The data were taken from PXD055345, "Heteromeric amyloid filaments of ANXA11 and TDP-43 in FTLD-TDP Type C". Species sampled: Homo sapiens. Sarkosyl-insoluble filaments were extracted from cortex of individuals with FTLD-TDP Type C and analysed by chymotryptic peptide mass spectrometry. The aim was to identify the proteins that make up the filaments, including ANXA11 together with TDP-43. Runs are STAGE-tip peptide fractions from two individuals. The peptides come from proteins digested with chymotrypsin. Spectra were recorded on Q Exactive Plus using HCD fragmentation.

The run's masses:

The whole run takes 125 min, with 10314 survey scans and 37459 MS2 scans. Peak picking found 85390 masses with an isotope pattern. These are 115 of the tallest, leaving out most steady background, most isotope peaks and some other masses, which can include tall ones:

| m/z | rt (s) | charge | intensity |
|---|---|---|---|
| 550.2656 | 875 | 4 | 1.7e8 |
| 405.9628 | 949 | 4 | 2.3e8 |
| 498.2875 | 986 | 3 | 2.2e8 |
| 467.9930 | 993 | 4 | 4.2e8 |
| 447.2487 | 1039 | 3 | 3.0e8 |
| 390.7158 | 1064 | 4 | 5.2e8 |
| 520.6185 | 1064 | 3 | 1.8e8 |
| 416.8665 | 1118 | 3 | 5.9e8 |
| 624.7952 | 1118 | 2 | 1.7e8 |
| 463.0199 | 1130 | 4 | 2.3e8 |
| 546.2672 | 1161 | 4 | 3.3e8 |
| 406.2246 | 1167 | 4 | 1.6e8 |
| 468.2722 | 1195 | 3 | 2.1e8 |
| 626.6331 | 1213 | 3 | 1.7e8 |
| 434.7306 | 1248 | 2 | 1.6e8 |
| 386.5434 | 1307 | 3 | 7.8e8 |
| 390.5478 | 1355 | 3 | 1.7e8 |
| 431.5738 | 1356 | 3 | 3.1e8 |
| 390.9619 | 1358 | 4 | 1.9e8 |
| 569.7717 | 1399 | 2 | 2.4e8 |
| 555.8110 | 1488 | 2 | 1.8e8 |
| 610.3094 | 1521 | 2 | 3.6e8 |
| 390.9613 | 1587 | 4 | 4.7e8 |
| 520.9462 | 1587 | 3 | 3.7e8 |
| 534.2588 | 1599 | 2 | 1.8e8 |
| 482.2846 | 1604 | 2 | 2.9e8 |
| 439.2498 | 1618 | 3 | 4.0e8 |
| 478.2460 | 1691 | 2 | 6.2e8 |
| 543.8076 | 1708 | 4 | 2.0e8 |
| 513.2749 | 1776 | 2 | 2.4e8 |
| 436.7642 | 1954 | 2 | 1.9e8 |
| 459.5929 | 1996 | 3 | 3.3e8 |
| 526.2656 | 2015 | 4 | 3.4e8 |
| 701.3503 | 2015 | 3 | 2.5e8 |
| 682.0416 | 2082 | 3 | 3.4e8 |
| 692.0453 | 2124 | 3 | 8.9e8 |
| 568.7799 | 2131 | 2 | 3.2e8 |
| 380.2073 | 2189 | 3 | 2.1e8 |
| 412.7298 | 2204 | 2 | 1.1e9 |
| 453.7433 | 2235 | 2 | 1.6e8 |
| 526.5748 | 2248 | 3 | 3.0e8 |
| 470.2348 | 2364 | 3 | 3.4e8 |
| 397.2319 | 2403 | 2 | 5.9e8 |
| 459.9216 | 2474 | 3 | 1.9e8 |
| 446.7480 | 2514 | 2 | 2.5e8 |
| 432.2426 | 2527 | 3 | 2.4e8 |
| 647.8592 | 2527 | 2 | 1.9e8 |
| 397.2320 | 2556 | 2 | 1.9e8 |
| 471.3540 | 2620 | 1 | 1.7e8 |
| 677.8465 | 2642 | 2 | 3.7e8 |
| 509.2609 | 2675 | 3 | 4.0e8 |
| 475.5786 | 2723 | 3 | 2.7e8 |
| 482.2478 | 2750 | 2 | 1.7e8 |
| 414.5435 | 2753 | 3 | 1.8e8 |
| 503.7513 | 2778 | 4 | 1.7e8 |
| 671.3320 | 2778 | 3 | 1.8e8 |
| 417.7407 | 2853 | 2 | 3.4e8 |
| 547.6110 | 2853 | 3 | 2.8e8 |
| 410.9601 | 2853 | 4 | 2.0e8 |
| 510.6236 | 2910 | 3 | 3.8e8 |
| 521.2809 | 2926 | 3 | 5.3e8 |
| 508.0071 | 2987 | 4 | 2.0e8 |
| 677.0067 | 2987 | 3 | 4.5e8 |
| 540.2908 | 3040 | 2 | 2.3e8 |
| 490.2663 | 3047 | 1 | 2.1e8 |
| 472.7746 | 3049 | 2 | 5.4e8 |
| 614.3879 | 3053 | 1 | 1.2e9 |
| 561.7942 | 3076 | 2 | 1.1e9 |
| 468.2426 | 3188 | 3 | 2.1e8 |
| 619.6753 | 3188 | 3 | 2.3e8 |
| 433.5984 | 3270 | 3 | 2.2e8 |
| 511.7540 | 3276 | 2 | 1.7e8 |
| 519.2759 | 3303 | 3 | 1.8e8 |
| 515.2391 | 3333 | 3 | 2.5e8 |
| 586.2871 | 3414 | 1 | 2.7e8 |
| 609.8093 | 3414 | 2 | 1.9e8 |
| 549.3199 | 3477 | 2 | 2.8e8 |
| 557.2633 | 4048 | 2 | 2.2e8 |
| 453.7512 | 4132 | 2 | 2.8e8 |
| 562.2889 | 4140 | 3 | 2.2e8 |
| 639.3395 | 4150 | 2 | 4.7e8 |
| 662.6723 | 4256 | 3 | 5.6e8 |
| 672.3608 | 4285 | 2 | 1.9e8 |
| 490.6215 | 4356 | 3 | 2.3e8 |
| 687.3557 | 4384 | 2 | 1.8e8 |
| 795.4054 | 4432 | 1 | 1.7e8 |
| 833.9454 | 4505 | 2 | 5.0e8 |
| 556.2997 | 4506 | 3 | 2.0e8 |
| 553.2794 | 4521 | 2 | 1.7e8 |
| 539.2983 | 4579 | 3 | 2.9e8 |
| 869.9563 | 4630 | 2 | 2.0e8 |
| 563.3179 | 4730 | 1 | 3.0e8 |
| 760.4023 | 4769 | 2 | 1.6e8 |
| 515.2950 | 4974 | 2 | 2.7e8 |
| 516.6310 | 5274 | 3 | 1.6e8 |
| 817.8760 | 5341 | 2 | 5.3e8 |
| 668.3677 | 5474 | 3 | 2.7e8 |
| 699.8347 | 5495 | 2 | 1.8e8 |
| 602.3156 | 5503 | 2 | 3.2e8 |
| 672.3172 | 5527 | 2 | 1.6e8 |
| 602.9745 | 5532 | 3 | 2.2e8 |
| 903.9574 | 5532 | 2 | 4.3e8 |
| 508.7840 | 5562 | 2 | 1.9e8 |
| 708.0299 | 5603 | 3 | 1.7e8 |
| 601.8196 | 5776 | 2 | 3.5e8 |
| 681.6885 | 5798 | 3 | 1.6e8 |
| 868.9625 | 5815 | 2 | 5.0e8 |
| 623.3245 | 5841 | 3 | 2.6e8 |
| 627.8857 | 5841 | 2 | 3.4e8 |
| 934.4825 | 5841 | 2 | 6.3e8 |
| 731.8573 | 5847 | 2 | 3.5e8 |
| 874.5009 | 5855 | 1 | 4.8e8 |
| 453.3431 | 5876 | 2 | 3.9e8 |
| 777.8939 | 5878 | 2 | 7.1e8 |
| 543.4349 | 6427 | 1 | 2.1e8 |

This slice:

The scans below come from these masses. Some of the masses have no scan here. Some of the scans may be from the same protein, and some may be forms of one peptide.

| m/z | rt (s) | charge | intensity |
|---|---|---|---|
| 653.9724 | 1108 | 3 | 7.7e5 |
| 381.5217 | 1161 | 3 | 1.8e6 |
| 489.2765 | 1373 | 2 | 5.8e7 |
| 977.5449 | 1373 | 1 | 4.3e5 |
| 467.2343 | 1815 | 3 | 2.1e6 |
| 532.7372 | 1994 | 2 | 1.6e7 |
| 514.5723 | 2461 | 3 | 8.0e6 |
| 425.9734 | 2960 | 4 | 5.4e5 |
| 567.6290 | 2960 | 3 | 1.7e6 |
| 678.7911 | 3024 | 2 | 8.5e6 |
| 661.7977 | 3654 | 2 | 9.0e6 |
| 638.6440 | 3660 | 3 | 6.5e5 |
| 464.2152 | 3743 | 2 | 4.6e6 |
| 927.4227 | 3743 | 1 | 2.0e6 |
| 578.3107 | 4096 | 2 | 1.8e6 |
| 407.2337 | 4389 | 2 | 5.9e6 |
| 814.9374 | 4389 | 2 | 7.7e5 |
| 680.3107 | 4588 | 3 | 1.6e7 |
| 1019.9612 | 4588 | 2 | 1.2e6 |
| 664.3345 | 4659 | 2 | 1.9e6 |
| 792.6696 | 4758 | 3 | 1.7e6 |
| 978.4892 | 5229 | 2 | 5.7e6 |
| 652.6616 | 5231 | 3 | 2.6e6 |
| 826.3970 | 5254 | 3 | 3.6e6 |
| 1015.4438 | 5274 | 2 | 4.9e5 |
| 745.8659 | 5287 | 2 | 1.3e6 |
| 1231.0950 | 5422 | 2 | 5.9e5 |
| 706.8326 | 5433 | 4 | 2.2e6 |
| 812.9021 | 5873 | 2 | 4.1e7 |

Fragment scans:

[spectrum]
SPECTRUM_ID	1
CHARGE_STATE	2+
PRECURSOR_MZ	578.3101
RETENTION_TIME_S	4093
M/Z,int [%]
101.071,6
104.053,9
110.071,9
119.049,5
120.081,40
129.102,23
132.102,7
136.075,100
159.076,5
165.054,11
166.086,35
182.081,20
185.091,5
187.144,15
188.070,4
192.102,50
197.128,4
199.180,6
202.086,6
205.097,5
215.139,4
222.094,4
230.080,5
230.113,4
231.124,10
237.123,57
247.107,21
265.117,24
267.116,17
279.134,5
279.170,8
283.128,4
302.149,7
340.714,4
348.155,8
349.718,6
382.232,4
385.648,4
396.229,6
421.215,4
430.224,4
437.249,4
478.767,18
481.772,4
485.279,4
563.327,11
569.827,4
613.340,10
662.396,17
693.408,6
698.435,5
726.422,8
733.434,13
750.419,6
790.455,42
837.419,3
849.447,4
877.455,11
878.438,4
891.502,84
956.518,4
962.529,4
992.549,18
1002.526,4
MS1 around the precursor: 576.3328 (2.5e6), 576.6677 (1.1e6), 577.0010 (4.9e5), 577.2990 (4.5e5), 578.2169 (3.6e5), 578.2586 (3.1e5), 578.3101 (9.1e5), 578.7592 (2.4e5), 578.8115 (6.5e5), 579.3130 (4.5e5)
ID: YTTGAVRQIF
Estimated confidence: 0.99
Other candidates: none found
Source protein: Myelin proteolipid protein (PLP1, P60201)
Explained peaks: {"136.075": "immonium Y", "891.502": "y8", "237.123": "a2", "790.455": "y7", "120.081": "immonium F", "166.086": "y1", "265.117": "b2", "247.107": "b2-H2O", "992.549": "y9", "662.396": "y5", "733.434": "y6", "563.327": "y4", "877.455": "b8", "348.155": "b3-H2O", "279.170": "y2", "101.071": "immonium Q", "159.076": "internal TG", "230.113": "internal TGA", "437.249": "y8-H2O^2+", "430.224": "b8-H2O^2+"}

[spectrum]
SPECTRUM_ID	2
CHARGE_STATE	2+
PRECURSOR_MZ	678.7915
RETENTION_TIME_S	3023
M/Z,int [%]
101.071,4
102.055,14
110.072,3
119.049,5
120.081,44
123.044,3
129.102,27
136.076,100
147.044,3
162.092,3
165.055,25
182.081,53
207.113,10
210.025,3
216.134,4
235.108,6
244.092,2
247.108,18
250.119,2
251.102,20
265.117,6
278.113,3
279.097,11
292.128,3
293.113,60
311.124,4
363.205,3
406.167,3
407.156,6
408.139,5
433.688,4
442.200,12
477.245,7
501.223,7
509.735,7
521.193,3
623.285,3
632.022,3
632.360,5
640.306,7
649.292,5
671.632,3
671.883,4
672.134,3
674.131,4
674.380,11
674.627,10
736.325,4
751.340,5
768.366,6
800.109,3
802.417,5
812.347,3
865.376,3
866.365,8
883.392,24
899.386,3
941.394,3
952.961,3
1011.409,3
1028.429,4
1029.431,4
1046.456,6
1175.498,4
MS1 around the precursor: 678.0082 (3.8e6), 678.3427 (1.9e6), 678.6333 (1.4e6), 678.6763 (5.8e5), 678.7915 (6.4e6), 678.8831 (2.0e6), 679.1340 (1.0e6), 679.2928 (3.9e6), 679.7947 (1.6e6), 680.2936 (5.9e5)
ID: FSKNYQDYEY
Estimated confidence: 0.99
Other candidates: none found
Source protein: Myelin proteolipid protein (PLP1, P60201)
Explained peaks: {"136.076": "immonium Y", "293.113": "y2-H2O", "182.081": "y1", "120.081": "immonium F", "883.392": "b7", "251.102": "internal DY-CO", "102.055": "immonium E", "442.200": "b7^2+", "279.097": "internal DY", "207.113": "a2", "866.365": "b7-NH3", "640.306": "b5", "477.245": "b4", "1046.456": "b8", "235.108": "b2", "407.156": "internal YQD", "768.366": "b6", "408.139": "internal DYE", "751.340": "b6-NH3", "1029.431": "b8-NH3", "216.134": "internal SK", "311.124": "y2", "1175.498": "b9", "101.071": "immonium Q", "433.688": "b7-NH3^2+", "278.113": "internal NY", "865.376": "b7-H2O", "623.285": "b5-NH3", "292.128": "internal YQ", "363.205": "b3", "244.092": "internal QD", "250.119": "internal NY-CO"}

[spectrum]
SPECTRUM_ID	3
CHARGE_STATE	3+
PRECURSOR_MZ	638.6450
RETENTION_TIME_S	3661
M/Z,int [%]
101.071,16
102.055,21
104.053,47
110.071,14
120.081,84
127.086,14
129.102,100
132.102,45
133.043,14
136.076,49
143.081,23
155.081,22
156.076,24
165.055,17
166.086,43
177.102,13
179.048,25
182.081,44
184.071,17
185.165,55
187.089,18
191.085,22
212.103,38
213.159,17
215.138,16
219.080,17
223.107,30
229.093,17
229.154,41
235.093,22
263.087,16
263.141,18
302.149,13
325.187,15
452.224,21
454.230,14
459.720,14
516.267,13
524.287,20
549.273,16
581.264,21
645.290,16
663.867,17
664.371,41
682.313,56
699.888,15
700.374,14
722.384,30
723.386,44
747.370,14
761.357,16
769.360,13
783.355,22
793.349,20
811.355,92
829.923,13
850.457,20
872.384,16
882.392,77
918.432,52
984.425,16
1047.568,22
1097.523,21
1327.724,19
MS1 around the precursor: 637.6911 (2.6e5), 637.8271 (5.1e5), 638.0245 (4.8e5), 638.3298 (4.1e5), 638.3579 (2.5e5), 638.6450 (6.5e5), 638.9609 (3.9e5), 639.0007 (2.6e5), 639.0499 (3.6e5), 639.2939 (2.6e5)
ID: SMKASLEGNLAETENRY picked at isotope +1
Estimated confidence: 0.90
Other candidates: none found
Source protein: Keratin, type I cytoskeletal 17 (KRT17, Q04695) (or a close relative), a common contaminant
Explained peaks: {"811.355": "y6", "882.392": "y7", "682.313": "y5", "918.432": "b9", "136.076": "immonium Y", "104.053": "immonium M", "182.081": "y1", "191.085": "a2", "452.224": "y3", "102.055": "immonium E", "581.264": "y4", "793.349": "y6-H2O", "219.080": "b2", "747.370": "b7", "459.720": "b9^2+"}

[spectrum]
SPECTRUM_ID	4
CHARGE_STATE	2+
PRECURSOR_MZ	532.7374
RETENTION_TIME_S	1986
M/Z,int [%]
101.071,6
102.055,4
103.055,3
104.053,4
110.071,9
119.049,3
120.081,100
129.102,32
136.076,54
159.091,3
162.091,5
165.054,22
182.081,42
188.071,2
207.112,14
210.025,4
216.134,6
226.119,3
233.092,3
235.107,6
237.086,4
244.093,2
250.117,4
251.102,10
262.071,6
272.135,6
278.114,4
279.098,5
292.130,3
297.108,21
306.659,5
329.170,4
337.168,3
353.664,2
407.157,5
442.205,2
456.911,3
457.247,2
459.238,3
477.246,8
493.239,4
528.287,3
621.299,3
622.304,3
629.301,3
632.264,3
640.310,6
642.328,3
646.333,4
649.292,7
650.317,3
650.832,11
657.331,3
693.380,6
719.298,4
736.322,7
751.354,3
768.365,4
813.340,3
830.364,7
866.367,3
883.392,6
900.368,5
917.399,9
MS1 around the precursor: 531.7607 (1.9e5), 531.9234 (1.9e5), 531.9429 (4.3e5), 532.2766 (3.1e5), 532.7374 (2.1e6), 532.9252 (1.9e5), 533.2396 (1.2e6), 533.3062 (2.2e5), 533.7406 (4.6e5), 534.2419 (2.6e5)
Compared with scan 2, this peptide measures about 292.11 Da lighter. Shared peaks include that scan's b2, b4, b5, b6, b7, b7^2+ and y1.
ID: FSKNYQDY
Estimated confidence: 0.99
Other candidates: none found
Source protein: Myelin proteolipid protein (PLP1, P60201)
Explained peaks: {"120.081": "immonium F", "136.076": "immonium Y", "182.081": "y1", "297.108": "y2", "207.112": "a2", "917.399": "y7", "477.246": "b4", "830.364": "y6", "883.392": "b7", "640.310": "b5", "101.071": "immonium Q", "235.107": "b2", "216.134": "internal SK", "279.098": "y2-H2O", "900.368": "y7-NH3", "407.157": "y3-H2O", "250.117": "internal NY-CO", "278.114": "internal NY", "768.365": "b6", "493.239": "internal SKNY", "622.304": "b5-H2O", "813.340": "y6-NH3", "866.367": "b7-NH3", "292.130": "internal YQ", "459.238": "b4-H2O", "442.205": "b7^2+", "244.093": "internal QD"}

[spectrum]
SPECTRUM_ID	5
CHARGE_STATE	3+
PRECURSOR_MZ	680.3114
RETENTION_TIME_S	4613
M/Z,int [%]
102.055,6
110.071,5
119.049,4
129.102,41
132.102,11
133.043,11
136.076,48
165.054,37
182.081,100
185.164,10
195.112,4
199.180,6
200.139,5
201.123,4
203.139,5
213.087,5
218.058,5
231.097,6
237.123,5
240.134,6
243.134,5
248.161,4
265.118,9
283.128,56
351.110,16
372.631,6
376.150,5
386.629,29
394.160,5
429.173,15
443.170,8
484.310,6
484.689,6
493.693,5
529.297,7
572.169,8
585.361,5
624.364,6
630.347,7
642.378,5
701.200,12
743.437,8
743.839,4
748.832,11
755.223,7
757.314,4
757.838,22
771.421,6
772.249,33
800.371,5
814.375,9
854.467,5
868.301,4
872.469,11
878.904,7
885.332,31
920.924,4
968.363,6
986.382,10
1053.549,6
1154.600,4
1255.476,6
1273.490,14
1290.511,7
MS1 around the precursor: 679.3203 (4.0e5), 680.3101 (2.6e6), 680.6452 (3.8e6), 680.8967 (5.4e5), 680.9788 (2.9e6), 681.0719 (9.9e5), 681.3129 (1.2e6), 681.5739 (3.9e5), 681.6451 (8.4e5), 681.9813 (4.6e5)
ID: C(cam)GC(cam)GHEALTGTEKLIETY
Estimated confidence: 0.99
Other candidates: none found
Source protein: Myelin proteolipid protein (PLP1, P60201)
Explained peaks: {"182.081": "y1", "283.128": "y2", "136.076": "immonium Y", "772.249": "b7", "885.332": "b8", "386.629": "b7^2+", "757.838": "b14^2+", "351.110": "b6^2+", "1273.490": "b12", "133.043": "a1", "748.832": "b14-H2O^2+", "986.382": "b9", "814.375": "b15^2+", "265.118": "y2-H2O", "443.170": "b8^2+", "572.169": "b5", "878.904": "b16^2+", "484.310": "internal EKLI", "102.055": "immonium E", "1255.476": "b12-H2O", "231.097": "internal TE", "1053.549": "y9", "968.363": "b9-H2O", "484.689": "b9-H2O^2+", "213.087": "internal TE-H2O", "493.693": "b9^2+", "394.160": "y3-H2O", "110.071": "immonium H", "243.134": "internal IE", "218.058": "b2", "1154.600": "y10"}

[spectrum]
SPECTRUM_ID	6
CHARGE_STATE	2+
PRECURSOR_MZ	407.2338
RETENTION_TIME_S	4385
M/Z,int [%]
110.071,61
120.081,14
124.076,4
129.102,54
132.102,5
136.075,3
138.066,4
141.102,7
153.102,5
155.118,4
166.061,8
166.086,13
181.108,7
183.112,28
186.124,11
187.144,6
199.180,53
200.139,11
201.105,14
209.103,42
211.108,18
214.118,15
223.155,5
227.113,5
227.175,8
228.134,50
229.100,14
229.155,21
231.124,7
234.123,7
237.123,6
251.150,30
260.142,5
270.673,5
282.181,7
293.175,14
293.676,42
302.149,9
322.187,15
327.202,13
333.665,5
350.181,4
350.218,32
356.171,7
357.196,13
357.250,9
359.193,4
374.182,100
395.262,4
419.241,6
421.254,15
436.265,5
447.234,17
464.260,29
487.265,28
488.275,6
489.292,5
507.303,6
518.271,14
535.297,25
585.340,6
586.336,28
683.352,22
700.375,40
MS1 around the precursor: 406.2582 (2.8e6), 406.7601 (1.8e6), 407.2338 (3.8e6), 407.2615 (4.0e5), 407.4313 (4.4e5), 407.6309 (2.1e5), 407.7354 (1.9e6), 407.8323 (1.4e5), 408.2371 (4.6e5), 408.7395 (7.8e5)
ID: INVIHAF
Estimated confidence: 0.99
Other candidates: none found
Source protein: Myelin proteolipid protein (PLP1, P60201)
Explained peaks: {"374.182": "y3", "110.071": "immonium H", "228.134": "b2", "209.103": "internal HA", "700.375": "y6", "350.218": "internal VIH", "251.150": "internal IH", "464.260": "internal NVIH", "586.336": "y5", "487.265": "y4", "683.352": "y6-NH3", "211.108": "b2-NH3", "322.187": "internal IHA", "421.254": "internal VIHA", "214.118": "internal NV", "120.081": "immonium F", "327.202": "b3", "166.086": "y1", "200.139": "a2", "186.124": "internal NV-CO", "356.171": "y3-H2O", "181.108": "internal HA-CO", "237.123": "y2", "223.155": "internal IH-CO"}

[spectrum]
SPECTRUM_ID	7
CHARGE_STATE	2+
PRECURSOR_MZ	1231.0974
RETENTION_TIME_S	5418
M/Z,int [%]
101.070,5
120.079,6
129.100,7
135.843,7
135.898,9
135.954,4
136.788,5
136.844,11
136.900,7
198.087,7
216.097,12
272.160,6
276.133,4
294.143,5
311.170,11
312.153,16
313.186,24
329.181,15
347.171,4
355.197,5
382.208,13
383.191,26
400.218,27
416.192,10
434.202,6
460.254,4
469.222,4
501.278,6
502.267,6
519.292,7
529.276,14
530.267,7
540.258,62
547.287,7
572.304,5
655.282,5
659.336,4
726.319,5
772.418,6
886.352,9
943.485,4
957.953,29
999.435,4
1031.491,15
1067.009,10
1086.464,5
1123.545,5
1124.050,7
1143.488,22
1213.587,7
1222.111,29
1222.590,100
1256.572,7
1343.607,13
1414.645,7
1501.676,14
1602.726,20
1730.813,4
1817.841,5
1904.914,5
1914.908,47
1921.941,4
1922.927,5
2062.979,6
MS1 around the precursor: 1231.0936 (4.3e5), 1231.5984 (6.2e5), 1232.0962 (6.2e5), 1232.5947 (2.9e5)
ID: QSIAFPSKTSASIGSLC(cam)ADARMY
Estimated confidence: 0.99
Other candidates: none found
Source protein: Myelin proteolipid protein (PLP1, P60201)
Explained peaks: {"1222.590": "precursor-NH3^2+", "540.258": "y4", "1914.908": "y18", "957.953": "y18^2+", "400.218": "b4", "383.191": "b4-NH3", "313.186": "internal PSK", "1143.488": "y10", "1602.726": "y15", "312.153": "b3-NH3", "329.181": "b3", "1031.491": "y19^2+", "1501.676": "y14", "529.276": "b5-H2O", "1343.607": "y12", "382.208": "b4-H2O", "216.097": "b2", "311.170": "b3-H2O", "1067.009": "y20^2+", "886.352": "y7", "1124.050": "y21^2+ M+1", "547.287": "b5", "1414.645": "y13", "198.087": "b2-H2O", "1256.572": "y11", "519.292": "a5", "120.079": "immonium F", "272.160": "internal SIA", "101.070": "a1", "655.282": "y5", "1086.464": "y9", "1817.841": "y17", "726.319": "y6", "1904.914": "b19-NH3", "572.304": "internal PSKTSA", "1123.545": "y21^2+", "999.435": "y8", "469.222": "y3", "460.254": "internal FPSK", "1921.941": "b19", "943.485": "b9-NH3", "1730.813": "y16"}

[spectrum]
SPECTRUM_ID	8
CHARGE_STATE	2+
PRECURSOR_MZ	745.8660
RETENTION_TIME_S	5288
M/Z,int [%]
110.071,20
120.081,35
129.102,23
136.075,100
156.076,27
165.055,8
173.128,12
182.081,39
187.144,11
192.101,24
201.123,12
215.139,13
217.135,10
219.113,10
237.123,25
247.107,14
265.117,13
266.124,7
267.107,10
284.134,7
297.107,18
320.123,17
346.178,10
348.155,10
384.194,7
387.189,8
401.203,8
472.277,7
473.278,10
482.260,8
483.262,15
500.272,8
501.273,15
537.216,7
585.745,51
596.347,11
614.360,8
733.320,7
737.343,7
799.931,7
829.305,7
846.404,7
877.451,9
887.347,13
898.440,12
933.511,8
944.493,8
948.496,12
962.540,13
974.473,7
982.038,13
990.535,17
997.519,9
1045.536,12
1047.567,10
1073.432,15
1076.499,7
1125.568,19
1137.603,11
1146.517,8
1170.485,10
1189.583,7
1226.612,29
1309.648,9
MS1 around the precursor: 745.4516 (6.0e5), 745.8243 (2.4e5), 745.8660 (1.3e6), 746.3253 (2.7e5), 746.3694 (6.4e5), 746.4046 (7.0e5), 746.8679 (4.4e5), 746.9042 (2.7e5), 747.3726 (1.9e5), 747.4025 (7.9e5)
Relative to scan 1, the neutral mass is about 335.11 Da heavier. The peaks in common include that scan's b2 and b8. Moved by the same mass: scan 1's y4 to 898.440 (y7 here), y7 to 1125.568 (y10 here), y8 to 1226.612 (y11 here).
ID: YTTGAVRQIFGDY
Estimated confidence: 0.99
Other candidates: none found
Source protein: Myelin proteolipid protein (PLP1, P60201)
Explained peaks: {"136.075": "immonium Y", "182.081": "y1", "120.081": "immonium F", "1226.612": "y11", "237.123": "a2", "1125.568": "y10", "297.107": "y2", "990.535": "b9", "320.123": "internal FGD", "247.107": "b2-H2O", "962.540": "a9", "265.117": "b2", "898.440": "y7", "1137.603": "b10", "348.155": "b3-H2O", "877.451": "b8", "1309.648": "b12"}

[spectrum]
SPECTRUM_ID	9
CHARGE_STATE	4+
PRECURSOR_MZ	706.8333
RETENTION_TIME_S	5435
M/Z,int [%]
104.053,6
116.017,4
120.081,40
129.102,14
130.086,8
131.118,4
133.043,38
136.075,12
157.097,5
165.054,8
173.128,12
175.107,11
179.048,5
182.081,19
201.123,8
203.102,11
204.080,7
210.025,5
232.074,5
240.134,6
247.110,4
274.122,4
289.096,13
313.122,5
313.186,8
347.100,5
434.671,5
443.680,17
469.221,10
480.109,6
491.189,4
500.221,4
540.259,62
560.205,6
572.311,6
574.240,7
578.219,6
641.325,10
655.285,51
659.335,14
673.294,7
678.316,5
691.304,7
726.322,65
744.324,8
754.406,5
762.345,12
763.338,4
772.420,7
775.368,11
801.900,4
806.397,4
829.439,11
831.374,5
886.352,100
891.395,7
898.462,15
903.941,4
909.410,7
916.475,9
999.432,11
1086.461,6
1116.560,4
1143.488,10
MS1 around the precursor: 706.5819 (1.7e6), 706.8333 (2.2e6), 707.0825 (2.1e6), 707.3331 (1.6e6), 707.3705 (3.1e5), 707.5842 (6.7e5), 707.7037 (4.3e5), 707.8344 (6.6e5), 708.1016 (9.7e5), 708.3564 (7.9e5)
ID: TTC(cam)QSIAFPSKTSASIGSLC(cam)ADARMY picked at isotope +1
Estimated confidence: 0.99
Other candidates: none found
Source protein: Myelin proteolipid protein (PLP1, P60201)
Explained peaks: {"886.352": "y7", "726.322": "y6", "540.259": "y4", "655.285": "y5", "120.081": "immonium F", "133.043": "immonium C(cam)", "182.081": "y1", "443.680": "y7^2+", "289.096": "internal C(cam)Q", "136.075": "immonium Y", "173.128": "internal SI-CO", "762.345": "b7", "775.368": "b15-H2O^2+", "999.432": "y8", "175.107": "a2", "203.102": "b2", "1143.488": "y10", "469.221": "y3", "744.324": "b7-H2O", "201.123": "internal SI", "313.186": "internal PSK", "691.304": "b6", "204.080": "internal C(cam)A-CO", "909.410": "b8", "891.395": "b8-H2O", "673.294": "b6-H2O", "104.053": "immonium M", "560.205": "b5-H2O", "578.219": "b5", "1086.461": "y9", "232.074": "internal C(cam)A", "313.122": "y2", "347.100": "internal C(cam)AD", "434.671": "y7-H2O^2+", "491.189": "b4", "903.941": "b18-H2O^2+", "274.122": "internal LC(cam)", "500.221": "y8^2+"}

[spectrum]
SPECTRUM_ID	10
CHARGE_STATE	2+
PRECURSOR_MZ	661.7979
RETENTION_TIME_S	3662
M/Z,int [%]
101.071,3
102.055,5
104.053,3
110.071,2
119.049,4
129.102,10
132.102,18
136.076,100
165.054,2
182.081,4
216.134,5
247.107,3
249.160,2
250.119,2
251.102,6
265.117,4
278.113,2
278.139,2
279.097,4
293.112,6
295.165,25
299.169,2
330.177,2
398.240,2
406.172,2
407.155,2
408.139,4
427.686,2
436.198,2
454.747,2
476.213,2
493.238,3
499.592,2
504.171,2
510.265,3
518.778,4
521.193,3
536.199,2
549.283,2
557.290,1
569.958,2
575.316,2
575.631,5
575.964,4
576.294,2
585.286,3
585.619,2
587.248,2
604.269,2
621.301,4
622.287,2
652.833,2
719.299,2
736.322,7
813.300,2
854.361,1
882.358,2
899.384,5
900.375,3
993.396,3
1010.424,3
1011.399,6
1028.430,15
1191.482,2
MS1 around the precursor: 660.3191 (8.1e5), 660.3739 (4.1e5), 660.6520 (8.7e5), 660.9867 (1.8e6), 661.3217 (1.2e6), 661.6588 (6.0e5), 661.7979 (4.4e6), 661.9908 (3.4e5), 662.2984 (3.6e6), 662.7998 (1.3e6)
ID: SKNYQDYEYL
Estimated confidence: 0.98
Other candidates: none found
Source protein: Myelin proteolipid protein (PLP1, P60201)
Explained peaks: {"136.076": "immonium Y", "295.165": "y2", "132.102": "y1", "1028.430": "b8", "736.322": "b6", "293.112": "internal YE", "1011.399": "b8-NH3", "251.102": "internal DY-CO", "216.134": "b2", "899.384": "b7", "102.055": "immonium E", "408.139": "internal DYE", "265.117": "internal YE-CO", "621.301": "b5", "279.097": "internal DY", "101.071": "immonium Q", "1010.424": "b8-H2O", "493.238": "b4", "407.155": "internal YQD", "604.269": "b5-NH3", "1191.482": "b9", "330.177": "b3", "406.172": "internal NYQ", "278.113": "internal NY", "250.119": "internal NY-CO", "882.358": "b7-NH3", "536.199": "internal QDYE", "719.299": "b6-NH3", "587.248": "b9-H2O^2+", "476.213": "b4-NH3"}

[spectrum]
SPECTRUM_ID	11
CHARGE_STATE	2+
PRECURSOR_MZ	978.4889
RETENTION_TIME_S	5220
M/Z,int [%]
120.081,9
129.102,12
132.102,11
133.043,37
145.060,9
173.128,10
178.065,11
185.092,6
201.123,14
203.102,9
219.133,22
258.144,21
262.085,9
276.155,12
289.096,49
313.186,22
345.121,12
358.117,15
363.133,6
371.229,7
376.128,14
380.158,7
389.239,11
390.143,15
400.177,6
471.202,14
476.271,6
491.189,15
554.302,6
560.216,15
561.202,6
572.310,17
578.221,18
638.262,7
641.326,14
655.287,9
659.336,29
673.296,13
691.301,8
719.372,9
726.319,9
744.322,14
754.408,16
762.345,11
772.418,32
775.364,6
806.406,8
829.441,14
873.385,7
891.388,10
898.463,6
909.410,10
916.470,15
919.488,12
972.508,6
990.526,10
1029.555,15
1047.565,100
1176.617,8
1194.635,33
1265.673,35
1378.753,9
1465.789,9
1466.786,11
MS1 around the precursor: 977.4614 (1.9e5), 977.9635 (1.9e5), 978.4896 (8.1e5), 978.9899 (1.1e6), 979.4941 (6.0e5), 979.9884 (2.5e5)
ID: TTC(cam)QSIAFPSKTSASIGSL
Estimated confidence: 0.99
Other candidates: none found
Source protein: Myelin proteolipid protein (PLP1, P60201)
Explained peaks: {"1047.565": "y11", "289.096": "internal C(cam)Q", "133.043": "immonium C(cam)", "1265.673": "y13", "1194.635": "y12", "313.186": "internal PSK", "219.133": "y2", "258.144": "y3-H2O", "578.221": "b5", "390.143": "internal TC(cam)Q", "358.117": "internal C(cam)QS-H2O", "491.189": "b4", "560.216": "b5-H2O", "1029.555": "y11-H2O", "201.123": "y2-H2O", "376.128": "internal C(cam)QS", "673.296": "b6-H2O", "345.121": "b3-H2O", "276.155": "y3", "762.345": "b7", "132.102": "y1", "389.239": "y4", "1466.786": "y15 M+1", "909.410": "b8", "203.102": "b2", "145.060": "internal GS", "262.085": "internal TC(cam)", "1465.789": "y15", "1378.753": "y14", "120.081": "immonium F", "691.301": "b6", "1176.617": "y12-H2O", "371.229": "y4-H2O", "185.092": "b2-H2O", "476.271": "y5", "775.364": "b15-H2O^2+", "363.133": "b3", "561.202": "b5-NH3"}

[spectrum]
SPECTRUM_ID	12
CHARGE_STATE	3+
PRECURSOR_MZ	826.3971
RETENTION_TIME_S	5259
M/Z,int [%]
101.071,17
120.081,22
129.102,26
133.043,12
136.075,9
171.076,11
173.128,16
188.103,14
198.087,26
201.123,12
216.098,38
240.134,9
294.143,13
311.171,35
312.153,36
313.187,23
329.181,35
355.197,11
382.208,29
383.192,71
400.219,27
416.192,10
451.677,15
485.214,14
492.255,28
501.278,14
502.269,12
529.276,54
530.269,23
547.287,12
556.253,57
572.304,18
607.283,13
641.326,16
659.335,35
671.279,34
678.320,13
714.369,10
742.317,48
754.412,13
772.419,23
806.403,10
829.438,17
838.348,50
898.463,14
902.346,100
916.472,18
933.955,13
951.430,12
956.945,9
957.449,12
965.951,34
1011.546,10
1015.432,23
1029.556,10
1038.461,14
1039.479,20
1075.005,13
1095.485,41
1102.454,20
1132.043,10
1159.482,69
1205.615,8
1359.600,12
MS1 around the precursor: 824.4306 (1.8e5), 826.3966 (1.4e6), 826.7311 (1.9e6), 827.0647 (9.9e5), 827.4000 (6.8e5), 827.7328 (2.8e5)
Relative to scan 7, this peptide measures about 15.99 Da heavier. Shared peaks include scan 7's b2, b3, b4 and b5. Shifted by that mass: scan 7's y3 to 485.214, y4 to 556.253, y5 to 671.279, y6 to 742.317, y7 to 902.346.
ID: QSIAFPSKTSASIGSLC(cam)ADARM(ox)Y
Estimated confidence: 0.99
Other candidates: none found
Source protein: Myelin proteolipid protein (PLP1, P60201)
Explained peaks: {"902.346": "y7", "383.192": "b4-NH3", "1159.482": "y10", "556.253": "y4", "529.276": "b5-H2O", "838.348": "y7-CH4SO", "742.317": "y6", "1095.485": "y10-CH4SO", "216.098": "b2", "312.153": "b3-NH3", "329.181": "b3", "311.171": "b3-H2O", "671.279": "y5", "965.951": "y18^2+", "382.208": "b4-H2O", "492.255": "y4-CH4SO", "400.219": "b4", "198.087": "b2-H2O", "313.187": "internal PSK", "1015.432": "y8", "120.081": "immonium F", "1039.479": "y19^2+", "1102.454": "y9", "572.304": "internal PSKTSA", "101.071": "a1", "173.128": "internal SI-CO", "451.677": "y7^2+", "188.103": "a2", "485.214": "y3", "1038.461": "y9-CH4SO", "678.320": "y6-CH4SO", "933.955": "y18-CH4SO^2+", "607.283": "y5-CH4SO", "1075.005": "y20^2+", "201.123": "internal SI", "133.043": "immonium C(cam)", "957.449": "y18-H2O^2+ M+1", "1359.600": "y12", "951.430": "y8-CH4SO", "547.287": "b5", "136.075": "immonium Y", "956.945": "y18-H2O^2+", "1205.615": "b12"}

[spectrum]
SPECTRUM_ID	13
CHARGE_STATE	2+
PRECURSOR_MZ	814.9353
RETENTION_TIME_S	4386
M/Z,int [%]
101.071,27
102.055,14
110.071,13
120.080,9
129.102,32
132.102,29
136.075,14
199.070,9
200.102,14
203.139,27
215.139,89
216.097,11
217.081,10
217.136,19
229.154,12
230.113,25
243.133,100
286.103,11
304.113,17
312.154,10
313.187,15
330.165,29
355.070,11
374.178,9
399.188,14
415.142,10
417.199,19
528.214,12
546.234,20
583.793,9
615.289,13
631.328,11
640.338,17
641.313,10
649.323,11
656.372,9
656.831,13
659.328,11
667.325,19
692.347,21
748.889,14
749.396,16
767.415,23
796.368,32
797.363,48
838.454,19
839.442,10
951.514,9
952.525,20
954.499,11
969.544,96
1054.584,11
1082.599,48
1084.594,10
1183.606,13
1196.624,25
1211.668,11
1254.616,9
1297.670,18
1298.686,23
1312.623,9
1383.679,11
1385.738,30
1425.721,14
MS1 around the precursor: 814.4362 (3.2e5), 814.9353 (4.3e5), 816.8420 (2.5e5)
ID: no reliable match

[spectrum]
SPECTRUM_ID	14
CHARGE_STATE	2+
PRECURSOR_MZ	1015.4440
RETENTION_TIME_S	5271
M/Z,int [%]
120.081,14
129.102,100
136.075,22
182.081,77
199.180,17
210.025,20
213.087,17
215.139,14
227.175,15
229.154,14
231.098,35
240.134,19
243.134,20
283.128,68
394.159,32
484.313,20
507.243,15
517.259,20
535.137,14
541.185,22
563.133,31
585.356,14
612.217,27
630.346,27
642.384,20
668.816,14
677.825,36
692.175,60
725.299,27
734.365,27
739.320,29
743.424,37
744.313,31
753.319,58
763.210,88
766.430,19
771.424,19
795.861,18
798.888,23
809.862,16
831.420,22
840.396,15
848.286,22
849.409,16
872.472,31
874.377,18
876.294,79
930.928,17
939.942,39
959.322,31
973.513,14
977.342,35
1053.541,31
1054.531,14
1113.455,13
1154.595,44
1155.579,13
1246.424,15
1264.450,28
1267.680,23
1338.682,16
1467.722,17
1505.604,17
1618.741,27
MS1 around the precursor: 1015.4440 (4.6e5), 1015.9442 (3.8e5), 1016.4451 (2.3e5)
Compared with scan 5, the neutral mass is about 9.04 Da lighter. Shared peaks include scan 5's y1, y2, y9 and y10. Shifted by that mass: scan 5's b5 to 563.133, b7 to 763.210, b8 to 876.294, b9 to 977.342, b12 to 1264.450.
ID: C(triox)GC(cam)GHEALTGTEKLIETY
Estimated confidence: 0.90
Other candidates: none found
Source protein: Myelin proteolipid protein (PLP1, P60201)
Explained peaks: {"763.210": "b7", "876.294": "b8", "182.081": "y1", "283.128": "y2", "692.175": "b6", "753.319": "b14^2+", "1154.595": "y10", "939.942": "y17^2+", "977.342": "b9", "231.098": "internal TE", "394.159": "y3-H2O", "744.313": "b14-H2O^2+", "959.322": "b9-H2O", "1053.541": "y9", "563.133": "b5", "1264.450": "b12", "1267.680": "y11", "136.075": "immonium Y", "831.420": "y15^2+", "484.313": "internal EKLI", "243.134": "internal IE", "766.430": "y6", "874.377": "b16^2+", "213.087": "internal TE-H2O", "930.928": "y17-H2O^2+", "199.180": "internal LI-CO", "809.862": "b15^2+", "227.175": "internal LI", "507.243": "y4-H2O", "215.139": "internal LT", "535.137": "a5"}

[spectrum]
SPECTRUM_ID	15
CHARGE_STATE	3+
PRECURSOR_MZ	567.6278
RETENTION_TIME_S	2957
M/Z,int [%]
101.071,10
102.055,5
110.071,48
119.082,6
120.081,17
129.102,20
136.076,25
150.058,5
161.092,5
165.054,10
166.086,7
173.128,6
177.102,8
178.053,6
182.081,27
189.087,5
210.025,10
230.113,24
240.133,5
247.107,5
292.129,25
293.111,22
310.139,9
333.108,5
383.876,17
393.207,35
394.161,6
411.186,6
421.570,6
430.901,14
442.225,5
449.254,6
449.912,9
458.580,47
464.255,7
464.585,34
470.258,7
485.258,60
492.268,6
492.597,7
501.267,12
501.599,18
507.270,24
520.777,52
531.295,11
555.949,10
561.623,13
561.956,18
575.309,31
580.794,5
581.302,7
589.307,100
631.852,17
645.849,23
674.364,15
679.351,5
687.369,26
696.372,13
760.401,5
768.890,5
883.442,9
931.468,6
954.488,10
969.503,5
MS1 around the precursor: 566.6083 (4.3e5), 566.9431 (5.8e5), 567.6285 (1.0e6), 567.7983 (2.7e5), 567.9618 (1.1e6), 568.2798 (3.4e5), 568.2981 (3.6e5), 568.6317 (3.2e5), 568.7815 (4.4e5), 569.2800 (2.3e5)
ID: RRLLEGEDAHLTQY
Estimated confidence: 0.90
Other candidates: none found
Source protein: Keratin, type I cytoskeletal 17 (KRT17, Q04695) (or a close relative), a common contaminant
Explained peaks: {"589.307": "b10^2+", "485.258": "b8^2+", "520.777": "b9^2+", "110.071": "immonium H", "182.081": "y1", "687.369": "b12-H2O^2+", "136.076": "immonium Y", "292.129": "y2-H2O", "230.113": "internal TQ", "645.849": "b11^2+", "293.111": "y2-NH3", "561.956": "precursor-NH3^3+", "696.372": "b12^2+", "561.623": "precursor-H2O^3+", "101.071": "immonium Q", "310.139": "y2", "411.186": "y3", "394.161": "y3-NH3", "580.794": "b10-NH3^2+", "969.503": "b8", "760.401": "b13^2+", "102.055": "immonium E"}

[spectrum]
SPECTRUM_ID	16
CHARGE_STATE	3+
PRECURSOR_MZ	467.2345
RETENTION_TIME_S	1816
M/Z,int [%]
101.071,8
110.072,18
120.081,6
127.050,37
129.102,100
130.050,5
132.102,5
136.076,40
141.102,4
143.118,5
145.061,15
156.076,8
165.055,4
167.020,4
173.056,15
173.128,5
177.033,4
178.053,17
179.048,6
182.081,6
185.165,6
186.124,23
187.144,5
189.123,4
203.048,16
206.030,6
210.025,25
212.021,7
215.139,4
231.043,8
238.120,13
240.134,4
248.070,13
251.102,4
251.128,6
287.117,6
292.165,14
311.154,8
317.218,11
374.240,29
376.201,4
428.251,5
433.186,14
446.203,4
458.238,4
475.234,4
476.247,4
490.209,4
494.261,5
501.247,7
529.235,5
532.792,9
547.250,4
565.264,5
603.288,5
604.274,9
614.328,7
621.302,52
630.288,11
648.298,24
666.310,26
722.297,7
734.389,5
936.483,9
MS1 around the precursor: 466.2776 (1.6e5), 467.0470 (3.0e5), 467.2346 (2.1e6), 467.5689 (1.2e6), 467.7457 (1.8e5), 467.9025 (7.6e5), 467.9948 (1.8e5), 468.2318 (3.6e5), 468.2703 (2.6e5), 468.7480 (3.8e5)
ID: GDYKTTIC(cam)GKGLS
Estimated confidence: 0.99
Other candidates: none found
Source protein: Myelin proteolipid protein (PLP1, P60201)
Explained peaks: {"621.302": "y6", "136.076": "immonium Y", "666.310": "b6", "648.298": "b6-H2O", "173.056": "b2", "145.061": "a2", "532.792": "y10^2+", "936.483": "y9", "604.274": "y6-NH3", "311.154": "y6^2+", "614.328": "y11^2+", "603.288": "y6-H2O", "565.264": "b5", "734.389": "y7", "494.261": "internal YKTT", "547.250": "b5-H2O", "490.209": "b9-NH3^2+", "446.203": "b4-H2O"}

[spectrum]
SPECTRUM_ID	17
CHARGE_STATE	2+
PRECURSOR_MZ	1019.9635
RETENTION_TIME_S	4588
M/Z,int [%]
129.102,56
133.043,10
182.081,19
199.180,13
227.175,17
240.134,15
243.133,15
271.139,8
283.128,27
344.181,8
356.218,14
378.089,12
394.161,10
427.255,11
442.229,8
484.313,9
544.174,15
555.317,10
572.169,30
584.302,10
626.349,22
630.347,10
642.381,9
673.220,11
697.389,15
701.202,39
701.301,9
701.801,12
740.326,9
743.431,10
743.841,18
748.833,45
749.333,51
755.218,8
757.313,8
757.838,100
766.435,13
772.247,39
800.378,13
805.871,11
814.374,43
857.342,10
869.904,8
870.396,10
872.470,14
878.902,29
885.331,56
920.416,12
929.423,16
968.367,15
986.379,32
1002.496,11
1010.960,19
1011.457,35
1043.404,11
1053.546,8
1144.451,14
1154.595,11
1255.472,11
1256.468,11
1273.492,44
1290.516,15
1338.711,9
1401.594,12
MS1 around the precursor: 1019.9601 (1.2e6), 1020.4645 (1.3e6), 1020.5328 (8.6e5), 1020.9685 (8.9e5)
Same neutral mass as scan 5, at another charge and at about the same time. Recurring here: that scan's b12, b14^2+, b15^2+, b16^2+, y1, y2, y9 and y10.
ID: C(cam)GC(cam)GHEALTGTEKLIETY
Estimated confidence: 0.99
Other candidates: none found
Source protein: Myelin proteolipid protein (PLP1, P60201)
Explained peaks: {"757.838": "b14^2+", "885.331": "b8", "749.333": "b14-NH3^2+", "748.833": "b14-H2O^2+", "1273.492": "b12", "814.374": "b15^2+", "772.247": "b7", "1011.457": "precursor-NH3^2+", "986.379": "b9", "572.169": "b5", "878.902": "b16^2+", "283.128": "y2", "182.081": "y1", "1010.960": "precursor-H2O^2+", "227.175": "internal LI", "929.423": "b17^2+", "544.174": "a5", "243.133": "internal IE", "968.367": "b9-H2O", "356.218": "internal LIE", "1144.451": "b11", "199.180": "internal LI-CO", "766.435": "y6", "920.416": "b17-H2O^2+", "378.089": "b3", "701.801": "b13^2+ M+1", "1401.594": "b13", "1043.404": "b10", "1154.595": "y10", "1256.468": "b12-H2O M+1", "805.871": "b15-NH3^2+", "1255.472": "b12-H2O", "394.161": "y3-H2O", "133.043": "a1", "857.342": "a8", "870.396": "b16-NH3^2+", "484.313": "internal EKLI", "1338.711": "y12", "701.301": "b13^2+", "869.904": "b16-H2O^2+", "1053.546": "y9", "344.181": "internal IET"}

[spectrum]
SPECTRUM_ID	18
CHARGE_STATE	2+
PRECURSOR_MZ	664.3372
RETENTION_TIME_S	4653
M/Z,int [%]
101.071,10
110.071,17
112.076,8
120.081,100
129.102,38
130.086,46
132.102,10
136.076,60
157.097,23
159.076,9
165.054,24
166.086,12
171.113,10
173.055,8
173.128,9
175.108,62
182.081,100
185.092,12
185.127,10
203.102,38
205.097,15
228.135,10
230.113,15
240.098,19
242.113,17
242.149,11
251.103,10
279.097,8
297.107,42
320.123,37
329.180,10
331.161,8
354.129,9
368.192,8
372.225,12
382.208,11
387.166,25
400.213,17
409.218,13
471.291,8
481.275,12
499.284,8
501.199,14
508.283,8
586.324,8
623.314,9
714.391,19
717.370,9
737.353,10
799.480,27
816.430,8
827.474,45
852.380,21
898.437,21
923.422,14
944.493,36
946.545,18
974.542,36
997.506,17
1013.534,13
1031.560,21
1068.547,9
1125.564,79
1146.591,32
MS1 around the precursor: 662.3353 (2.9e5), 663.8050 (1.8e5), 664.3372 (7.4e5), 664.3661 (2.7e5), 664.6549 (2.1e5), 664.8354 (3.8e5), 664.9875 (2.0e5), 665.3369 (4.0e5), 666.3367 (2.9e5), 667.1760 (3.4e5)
Against scan 8, this peptide measures about 163.06 Da lighter. The peaks in common include scan 8's y1, y2, y7 and y10. Shifted by that mass: scan 8's b8 to 714.391 (b7 here), b9 to 827.474 (b8 here), b10 to 974.542 (b9 here), b12 to 1146.591 (b11 here).
ID: TTGAVRQIFGDY
Estimated confidence: 0.99
Other candidates: none found
Source protein: Myelin proteolipid protein (PLP1, P60201)
Explained peaks: {"120.081": "immonium F", "182.081": "y1", "1125.564": "y10", "175.108": "a2", "136.076": "immonium Y", "827.474": "b8", "297.107": "y2", "203.102": "b2", "320.123": "internal FGD", "974.542": "b9", "1146.591": "b11", "799.480": "a8", "898.437": "y7", "1031.560": "b10", "714.391": "b7", "946.545": "a9", "997.506": "y8", "242.113": "b3-H2O", "205.097": "internal FG", "230.113": "internal TGA", "501.199": "y4", "185.092": "b2-H2O", "242.149": "internal QI", "101.071": "immonium Q", "228.135": "internal GAV", "329.180": "internal TGAV", "171.113": "internal AV", "354.129": "y3", "1068.547": "y9", "159.076": "internal TG", "586.324": "b6", "279.097": "y2-H2O", "331.161": "b4", "173.055": "internal GD"}

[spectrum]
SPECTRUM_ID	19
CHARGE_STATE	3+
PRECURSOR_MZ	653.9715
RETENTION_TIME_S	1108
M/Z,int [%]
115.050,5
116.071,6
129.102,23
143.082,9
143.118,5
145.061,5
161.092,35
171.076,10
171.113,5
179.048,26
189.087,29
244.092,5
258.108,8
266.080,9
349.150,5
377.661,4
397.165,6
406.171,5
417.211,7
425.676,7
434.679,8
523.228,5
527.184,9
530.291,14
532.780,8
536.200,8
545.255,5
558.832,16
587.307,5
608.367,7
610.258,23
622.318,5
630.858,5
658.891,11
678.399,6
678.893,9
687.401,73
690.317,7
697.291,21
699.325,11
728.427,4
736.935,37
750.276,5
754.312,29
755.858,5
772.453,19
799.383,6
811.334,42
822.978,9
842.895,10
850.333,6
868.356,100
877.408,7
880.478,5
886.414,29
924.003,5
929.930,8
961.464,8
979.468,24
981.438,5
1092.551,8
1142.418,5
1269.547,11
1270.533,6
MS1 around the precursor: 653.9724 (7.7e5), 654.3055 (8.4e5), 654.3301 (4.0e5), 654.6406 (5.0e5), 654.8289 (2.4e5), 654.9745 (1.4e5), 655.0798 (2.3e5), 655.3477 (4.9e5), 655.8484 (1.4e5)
ID: TSSSSIKGSSGLGGGSSRTSC(cam)
Estimated confidence: 0.99
Other candidates: none found
Source protein: Keratin, type I cytoskeletal 17 (KRT17, Q04695) (or a close relative), a common contaminant
Explained peaks: {"868.356": "y9", "811.334": "y8", "161.092": "a2", "189.087": "b2", "754.312": "y7", "886.414": "y19^2+", "179.048": "y1", "979.468": "b11", "610.258": "y5", "697.291": "y6", "699.325": "y15^2+", "1269.547": "y14", "171.076": "b2-H2O", "842.895": "y18^2+", "266.080": "y2", "258.108": "b3-H2O", "434.679": "y9^2+", "1092.551": "b12", "961.464": "b11-H2O", "929.930": "y20^2+", "690.317": "y15-H2O^2+", "425.676": "y9-H2O^2+", "877.408": "y19-H2O^2+", "799.383": "y17^2+", "397.165": "y8-H2O^2+", "115.050": "internal GG", "145.061": "internal GS", "406.171": "y8^2+", "349.150": "y6^2+", "545.255": "b6-H2O", "171.113": "internal GL", "981.438": "y10", "143.118": "internal GL-CO", "523.228": "y4", "377.661": "y7^2+"}

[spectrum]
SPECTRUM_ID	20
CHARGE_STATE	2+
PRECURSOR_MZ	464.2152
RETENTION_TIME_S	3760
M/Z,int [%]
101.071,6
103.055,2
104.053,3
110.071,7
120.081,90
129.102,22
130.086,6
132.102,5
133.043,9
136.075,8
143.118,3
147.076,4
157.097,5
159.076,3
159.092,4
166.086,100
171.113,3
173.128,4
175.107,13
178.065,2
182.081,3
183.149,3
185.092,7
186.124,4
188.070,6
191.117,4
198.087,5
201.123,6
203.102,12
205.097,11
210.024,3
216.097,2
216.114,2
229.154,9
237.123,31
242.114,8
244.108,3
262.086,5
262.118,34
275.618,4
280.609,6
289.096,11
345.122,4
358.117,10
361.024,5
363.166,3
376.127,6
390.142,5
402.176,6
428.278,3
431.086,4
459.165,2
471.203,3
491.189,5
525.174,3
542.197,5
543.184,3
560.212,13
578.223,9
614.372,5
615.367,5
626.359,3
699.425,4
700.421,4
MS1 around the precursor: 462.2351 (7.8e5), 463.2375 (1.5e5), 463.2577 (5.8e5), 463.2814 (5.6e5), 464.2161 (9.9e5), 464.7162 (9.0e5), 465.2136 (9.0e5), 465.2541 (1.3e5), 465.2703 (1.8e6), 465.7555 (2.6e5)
Compared with scan 11, the neutral mass is about 1028.55 Da lighter. Shared peaks include scan 11's b2, b4 and b5. Shifted by that mass: that scan's y12 to 166.086 (y1 here), y13 to 237.123 (y2 here).
ID: TTC(cam)QSIAF
Estimated confidence: 0.99
Other candidates: none found
Source protein: Myelin proteolipid protein (PLP1, P60201)
Explained peaks: {"166.086": "y1", "120.081": "immonium F", "237.123": "y2", "175.107": "a2", "560.212": "b5-H2O", "203.102": "b2", "289.096": "internal C(cam)Q", "358.117": "internal C(cam)QS-H2O", "133.043": "immonium C(cam)", "578.223": "b5", "185.092": "b2-H2O", "101.071": "immonium Q", "376.127": "internal C(cam)QS", "201.123": "internal SI", "198.087": "internal QS-H2O", "262.086": "internal TC(cam)", "491.189": "b4", "390.142": "internal TC(cam)Q", "173.128": "internal SI-CO", "345.122": "b3-H2O", "216.097": "internal QS"}

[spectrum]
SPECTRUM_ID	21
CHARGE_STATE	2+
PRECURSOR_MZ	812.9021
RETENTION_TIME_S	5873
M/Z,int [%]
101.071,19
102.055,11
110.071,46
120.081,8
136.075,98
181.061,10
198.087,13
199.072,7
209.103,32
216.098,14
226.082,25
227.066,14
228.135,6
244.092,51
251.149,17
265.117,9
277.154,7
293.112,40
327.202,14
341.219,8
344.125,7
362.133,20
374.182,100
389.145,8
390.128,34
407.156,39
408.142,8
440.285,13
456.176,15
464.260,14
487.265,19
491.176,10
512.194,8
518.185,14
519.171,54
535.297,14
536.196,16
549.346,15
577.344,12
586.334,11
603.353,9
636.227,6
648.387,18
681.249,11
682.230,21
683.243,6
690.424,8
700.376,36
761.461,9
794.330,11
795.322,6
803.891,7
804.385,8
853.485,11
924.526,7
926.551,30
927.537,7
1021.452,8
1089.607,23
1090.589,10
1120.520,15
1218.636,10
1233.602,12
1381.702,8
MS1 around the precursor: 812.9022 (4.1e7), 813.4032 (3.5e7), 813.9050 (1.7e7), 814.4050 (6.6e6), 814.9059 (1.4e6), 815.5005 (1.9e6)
Relative to scan 6, the neutral mass is about 811.34 Da heavier. The peaks in common include scan 6's y3, y4, y5 and y6.
ID: QDYEYLINVIHAF
Estimated confidence: 0.99
Other candidates: none found
Source protein: Myelin proteolipid protein (PLP1, P60201)
Explained peaks: {"374.182": "y3", "136.075": "immonium Y", "519.171": "b4-NH3", "244.092": "b2", "110.071": "immonium H", "293.112": "internal YE", "407.156": "b3", "700.376": "y6", "390.128": "b3-NH3", "209.103": "internal HA", "926.551": "y8", "226.082": "b2-H2O", "1089.607": "y9", "682.230": "b5-NH3", "487.265": "y4", "101.071": "a1", "251.149": "internal IH", "536.196": "b4", "456.176": "internal YEY", "1120.520": "b9-H2O", "464.260": "internal NVIH", "216.098": "a2", "227.066": "b2-NH3", "327.202": "internal INV", "518.185": "b4-H2O", "440.285": "internal LINV", "1233.602": "b10-H2O", "586.334": "y5", "794.330": "b6-H2O", "681.249": "b5-H2O", "102.055": "immonium E", "265.117": "internal YE-CO", "341.219": "internal LIN", "1021.452": "b8-H2O", "1381.702": "y11", "408.142": "internal DYE", "389.145": "b3-H2O", "120.081": "immonium F", "804.385": "precursor-NH3^2+", "277.154": "internal YL", "803.891": "precursor-H2O^2+", "228.135": "internal IN", "795.322": "b6-NH3"}

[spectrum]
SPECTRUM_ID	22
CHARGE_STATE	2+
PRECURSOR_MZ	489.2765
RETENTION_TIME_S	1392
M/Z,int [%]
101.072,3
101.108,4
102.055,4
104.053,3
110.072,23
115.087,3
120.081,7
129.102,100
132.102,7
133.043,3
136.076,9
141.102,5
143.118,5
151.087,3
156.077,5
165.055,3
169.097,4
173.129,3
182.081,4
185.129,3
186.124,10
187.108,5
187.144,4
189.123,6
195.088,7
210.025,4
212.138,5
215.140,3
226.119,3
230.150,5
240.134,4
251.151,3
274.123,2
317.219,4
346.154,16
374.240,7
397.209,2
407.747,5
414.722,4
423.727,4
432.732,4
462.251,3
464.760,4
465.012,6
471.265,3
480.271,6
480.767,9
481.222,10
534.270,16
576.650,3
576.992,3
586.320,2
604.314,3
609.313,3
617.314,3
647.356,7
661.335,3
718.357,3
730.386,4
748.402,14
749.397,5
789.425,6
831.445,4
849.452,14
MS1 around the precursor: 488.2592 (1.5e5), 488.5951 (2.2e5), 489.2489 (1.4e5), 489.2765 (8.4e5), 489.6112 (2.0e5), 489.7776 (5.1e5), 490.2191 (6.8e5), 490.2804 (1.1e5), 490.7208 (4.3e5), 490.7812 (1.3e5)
ID: KTTIC(cam)GKGL
Estimated confidence: 0.99
Other candidates: none found
Source protein: Myelin proteolipid protein (PLP1, P60201)
Explained peaks: {"346.154": "internal C(cam)GK", "534.270": "y5", "849.452": "y8", "748.402": "y7", "480.767": "precursor-NH3^2+", "647.356": "y6", "374.240": "y4", "132.102": "y1", "480.271": "precursor-H2O^2+", "789.425": "b7", "189.123": "y2", "230.150": "b2", "212.138": "b2-H2O", "423.727": "b8^2+", "831.445": "y8-H2O", "101.108": "a1", "730.386": "y7-H2O", "317.219": "y3", "414.722": "b8-H2O^2+", "133.043": "immonium C(cam)", "661.335": "b6", "604.314": "b5"}

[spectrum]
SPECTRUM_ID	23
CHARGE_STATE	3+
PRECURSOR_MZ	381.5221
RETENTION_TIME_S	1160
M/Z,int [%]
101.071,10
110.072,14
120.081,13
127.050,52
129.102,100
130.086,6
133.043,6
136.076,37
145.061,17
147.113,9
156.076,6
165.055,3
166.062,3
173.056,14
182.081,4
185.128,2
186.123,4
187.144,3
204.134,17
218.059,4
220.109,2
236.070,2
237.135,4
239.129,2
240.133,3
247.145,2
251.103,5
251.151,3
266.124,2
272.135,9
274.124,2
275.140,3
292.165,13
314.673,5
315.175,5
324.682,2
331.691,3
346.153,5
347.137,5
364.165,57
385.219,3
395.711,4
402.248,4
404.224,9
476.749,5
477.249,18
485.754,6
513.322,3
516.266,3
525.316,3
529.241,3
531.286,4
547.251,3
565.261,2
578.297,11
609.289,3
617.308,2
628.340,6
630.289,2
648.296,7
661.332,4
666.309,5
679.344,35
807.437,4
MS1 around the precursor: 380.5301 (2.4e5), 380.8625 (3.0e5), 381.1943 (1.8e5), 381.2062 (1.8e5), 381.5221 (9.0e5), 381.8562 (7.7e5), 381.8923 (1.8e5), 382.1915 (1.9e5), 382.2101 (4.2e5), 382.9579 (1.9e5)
Compared with scan 16, this peptide measures about 257.14 Da lighter. Shared peaks include scan 16's b2, b5 and b6. Shifted by that mass, divided by the ion's charge: that scan's y6 to 364.165 (y3 here), y7 to 477.249 (y4 here), y9 to 679.344 (y6 here), y10^2+ to 404.224 (y7^2+ here), y11^2+ to 485.754 (y8^2+ here).
ID: GDYKTTIC(cam)GK
Estimated confidence: 0.99
Other candidates: none found
Source protein: Myelin proteolipid protein (PLP1, P60201)
Explained peaks: {"129.102": "y1-H2O", "364.165": "y3", "136.076": "immonium Y", "679.344": "y6", "477.249": "y4", "204.134": "y2", "145.061": "a2", "173.056": "b2", "292.165": "internal YK", "578.297": "y5", "147.113": "y1", "404.224": "y7^2+", "648.296": "b6-H2O", "130.086": "y1-NH3", "485.754": "y8^2+", "133.043": "immonium C(cam)", "347.137": "y3-NH3", "346.153": "y3-H2O", "666.309": "b6", "476.749": "y8-H2O^2+", "661.332": "y6-H2O", "218.059": "internal C(cam)G", "186.123": "y2-H2O", "395.711": "y7-NH3^2+", "807.437": "y7", "547.251": "b5-H2O", "274.124": "internal IC(cam)", "565.261": "b5", "239.129": "y4^2+"}

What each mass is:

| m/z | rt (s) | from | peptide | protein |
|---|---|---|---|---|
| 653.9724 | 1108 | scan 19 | TSSSSIKGSSGLGGGSSRTSC(cam) | KRT17 (or a close relative), a contaminant |
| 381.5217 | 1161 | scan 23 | GDYKTTIC(cam)GK | PLP1 |
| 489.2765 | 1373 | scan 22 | KTTIC(cam)GKGL | PLP1 |
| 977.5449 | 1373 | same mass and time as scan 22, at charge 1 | KTTIC(cam)GKGL | PLP1 |
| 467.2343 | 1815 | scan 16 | GDYKTTIC(cam)GKGLS | PLP1 |
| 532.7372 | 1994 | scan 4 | FSKNYQDY | PLP1 |
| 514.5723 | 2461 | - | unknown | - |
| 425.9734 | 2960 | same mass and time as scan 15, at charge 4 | RRLLEGEDAHLTQY | KRT17 (or a close relative), a contaminant |
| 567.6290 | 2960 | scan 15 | RRLLEGEDAHLTQY | KRT17 (or a close relative), a contaminant |
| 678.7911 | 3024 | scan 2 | FSKNYQDYEY | PLP1 |
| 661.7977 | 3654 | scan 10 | SKNYQDYEYL | PLP1 |
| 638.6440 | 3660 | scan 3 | SMKASLEGNLAETENRY picked at isotope +1 | KRT17 (or a close relative), a contaminant |
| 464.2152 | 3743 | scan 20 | TTC(cam)QSIAF | PLP1 |
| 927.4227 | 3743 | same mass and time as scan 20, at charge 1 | TTC(cam)QSIAF | PLP1 |
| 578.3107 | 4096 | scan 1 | YTTGAVRQIF | PLP1 |
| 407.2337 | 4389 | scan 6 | INVIHAF | PLP1 |
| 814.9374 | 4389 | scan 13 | unknown | - |
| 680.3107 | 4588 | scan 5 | C(cam)GC(cam)GHEALTGTEKLIETY | PLP1 |
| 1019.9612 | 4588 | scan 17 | C(cam)GC(cam)GHEALTGTEKLIETY | PLP1 |
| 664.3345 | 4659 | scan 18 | TTGAVRQIFGDY | PLP1 |
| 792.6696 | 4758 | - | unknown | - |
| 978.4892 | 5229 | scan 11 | TTC(cam)QSIAFPSKTSASIGSL | PLP1 |
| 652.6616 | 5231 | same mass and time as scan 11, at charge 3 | TTC(cam)QSIAFPSKTSASIGSL | PLP1 |
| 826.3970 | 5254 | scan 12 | QSIAFPSKTSASIGSLC(cam)ADARM(ox)Y | PLP1 |
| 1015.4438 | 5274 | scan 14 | C(triox)GC(cam)GHEALTGTEKLIETY | PLP1 |
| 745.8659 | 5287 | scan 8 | YTTGAVRQIFGDY | PLP1 |
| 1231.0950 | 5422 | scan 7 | QSIAFPSKTSASIGSLC(cam)ADARMY | PLP1 |
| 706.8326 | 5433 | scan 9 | TTC(cam)QSIAFPSKTSASIGSLC(cam)ADARMY picked at isotope +1 | PLP1 |
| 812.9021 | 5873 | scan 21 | QDYEYLINVIHAF | PLP1 |

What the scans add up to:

- Scans 1, 2, 4, 5, 6, 7, 8, 9, 10, 11, 12, 14, 16, 17, 18, 20, 21, 22 and 23: 16 peptides of Myelin proteolipid protein (PLP1, P60201). These scans cover residues 33-68, 92-114 and 182-207 of its 277 residues.
- Scans 3, 15 and 19: 3 peptides of Keratin, type I cytoskeletal 17 (KRT17, Q04695), a common contaminant. These scans cover residues 9-29, 319-335 and 385-398 of its 432 residues.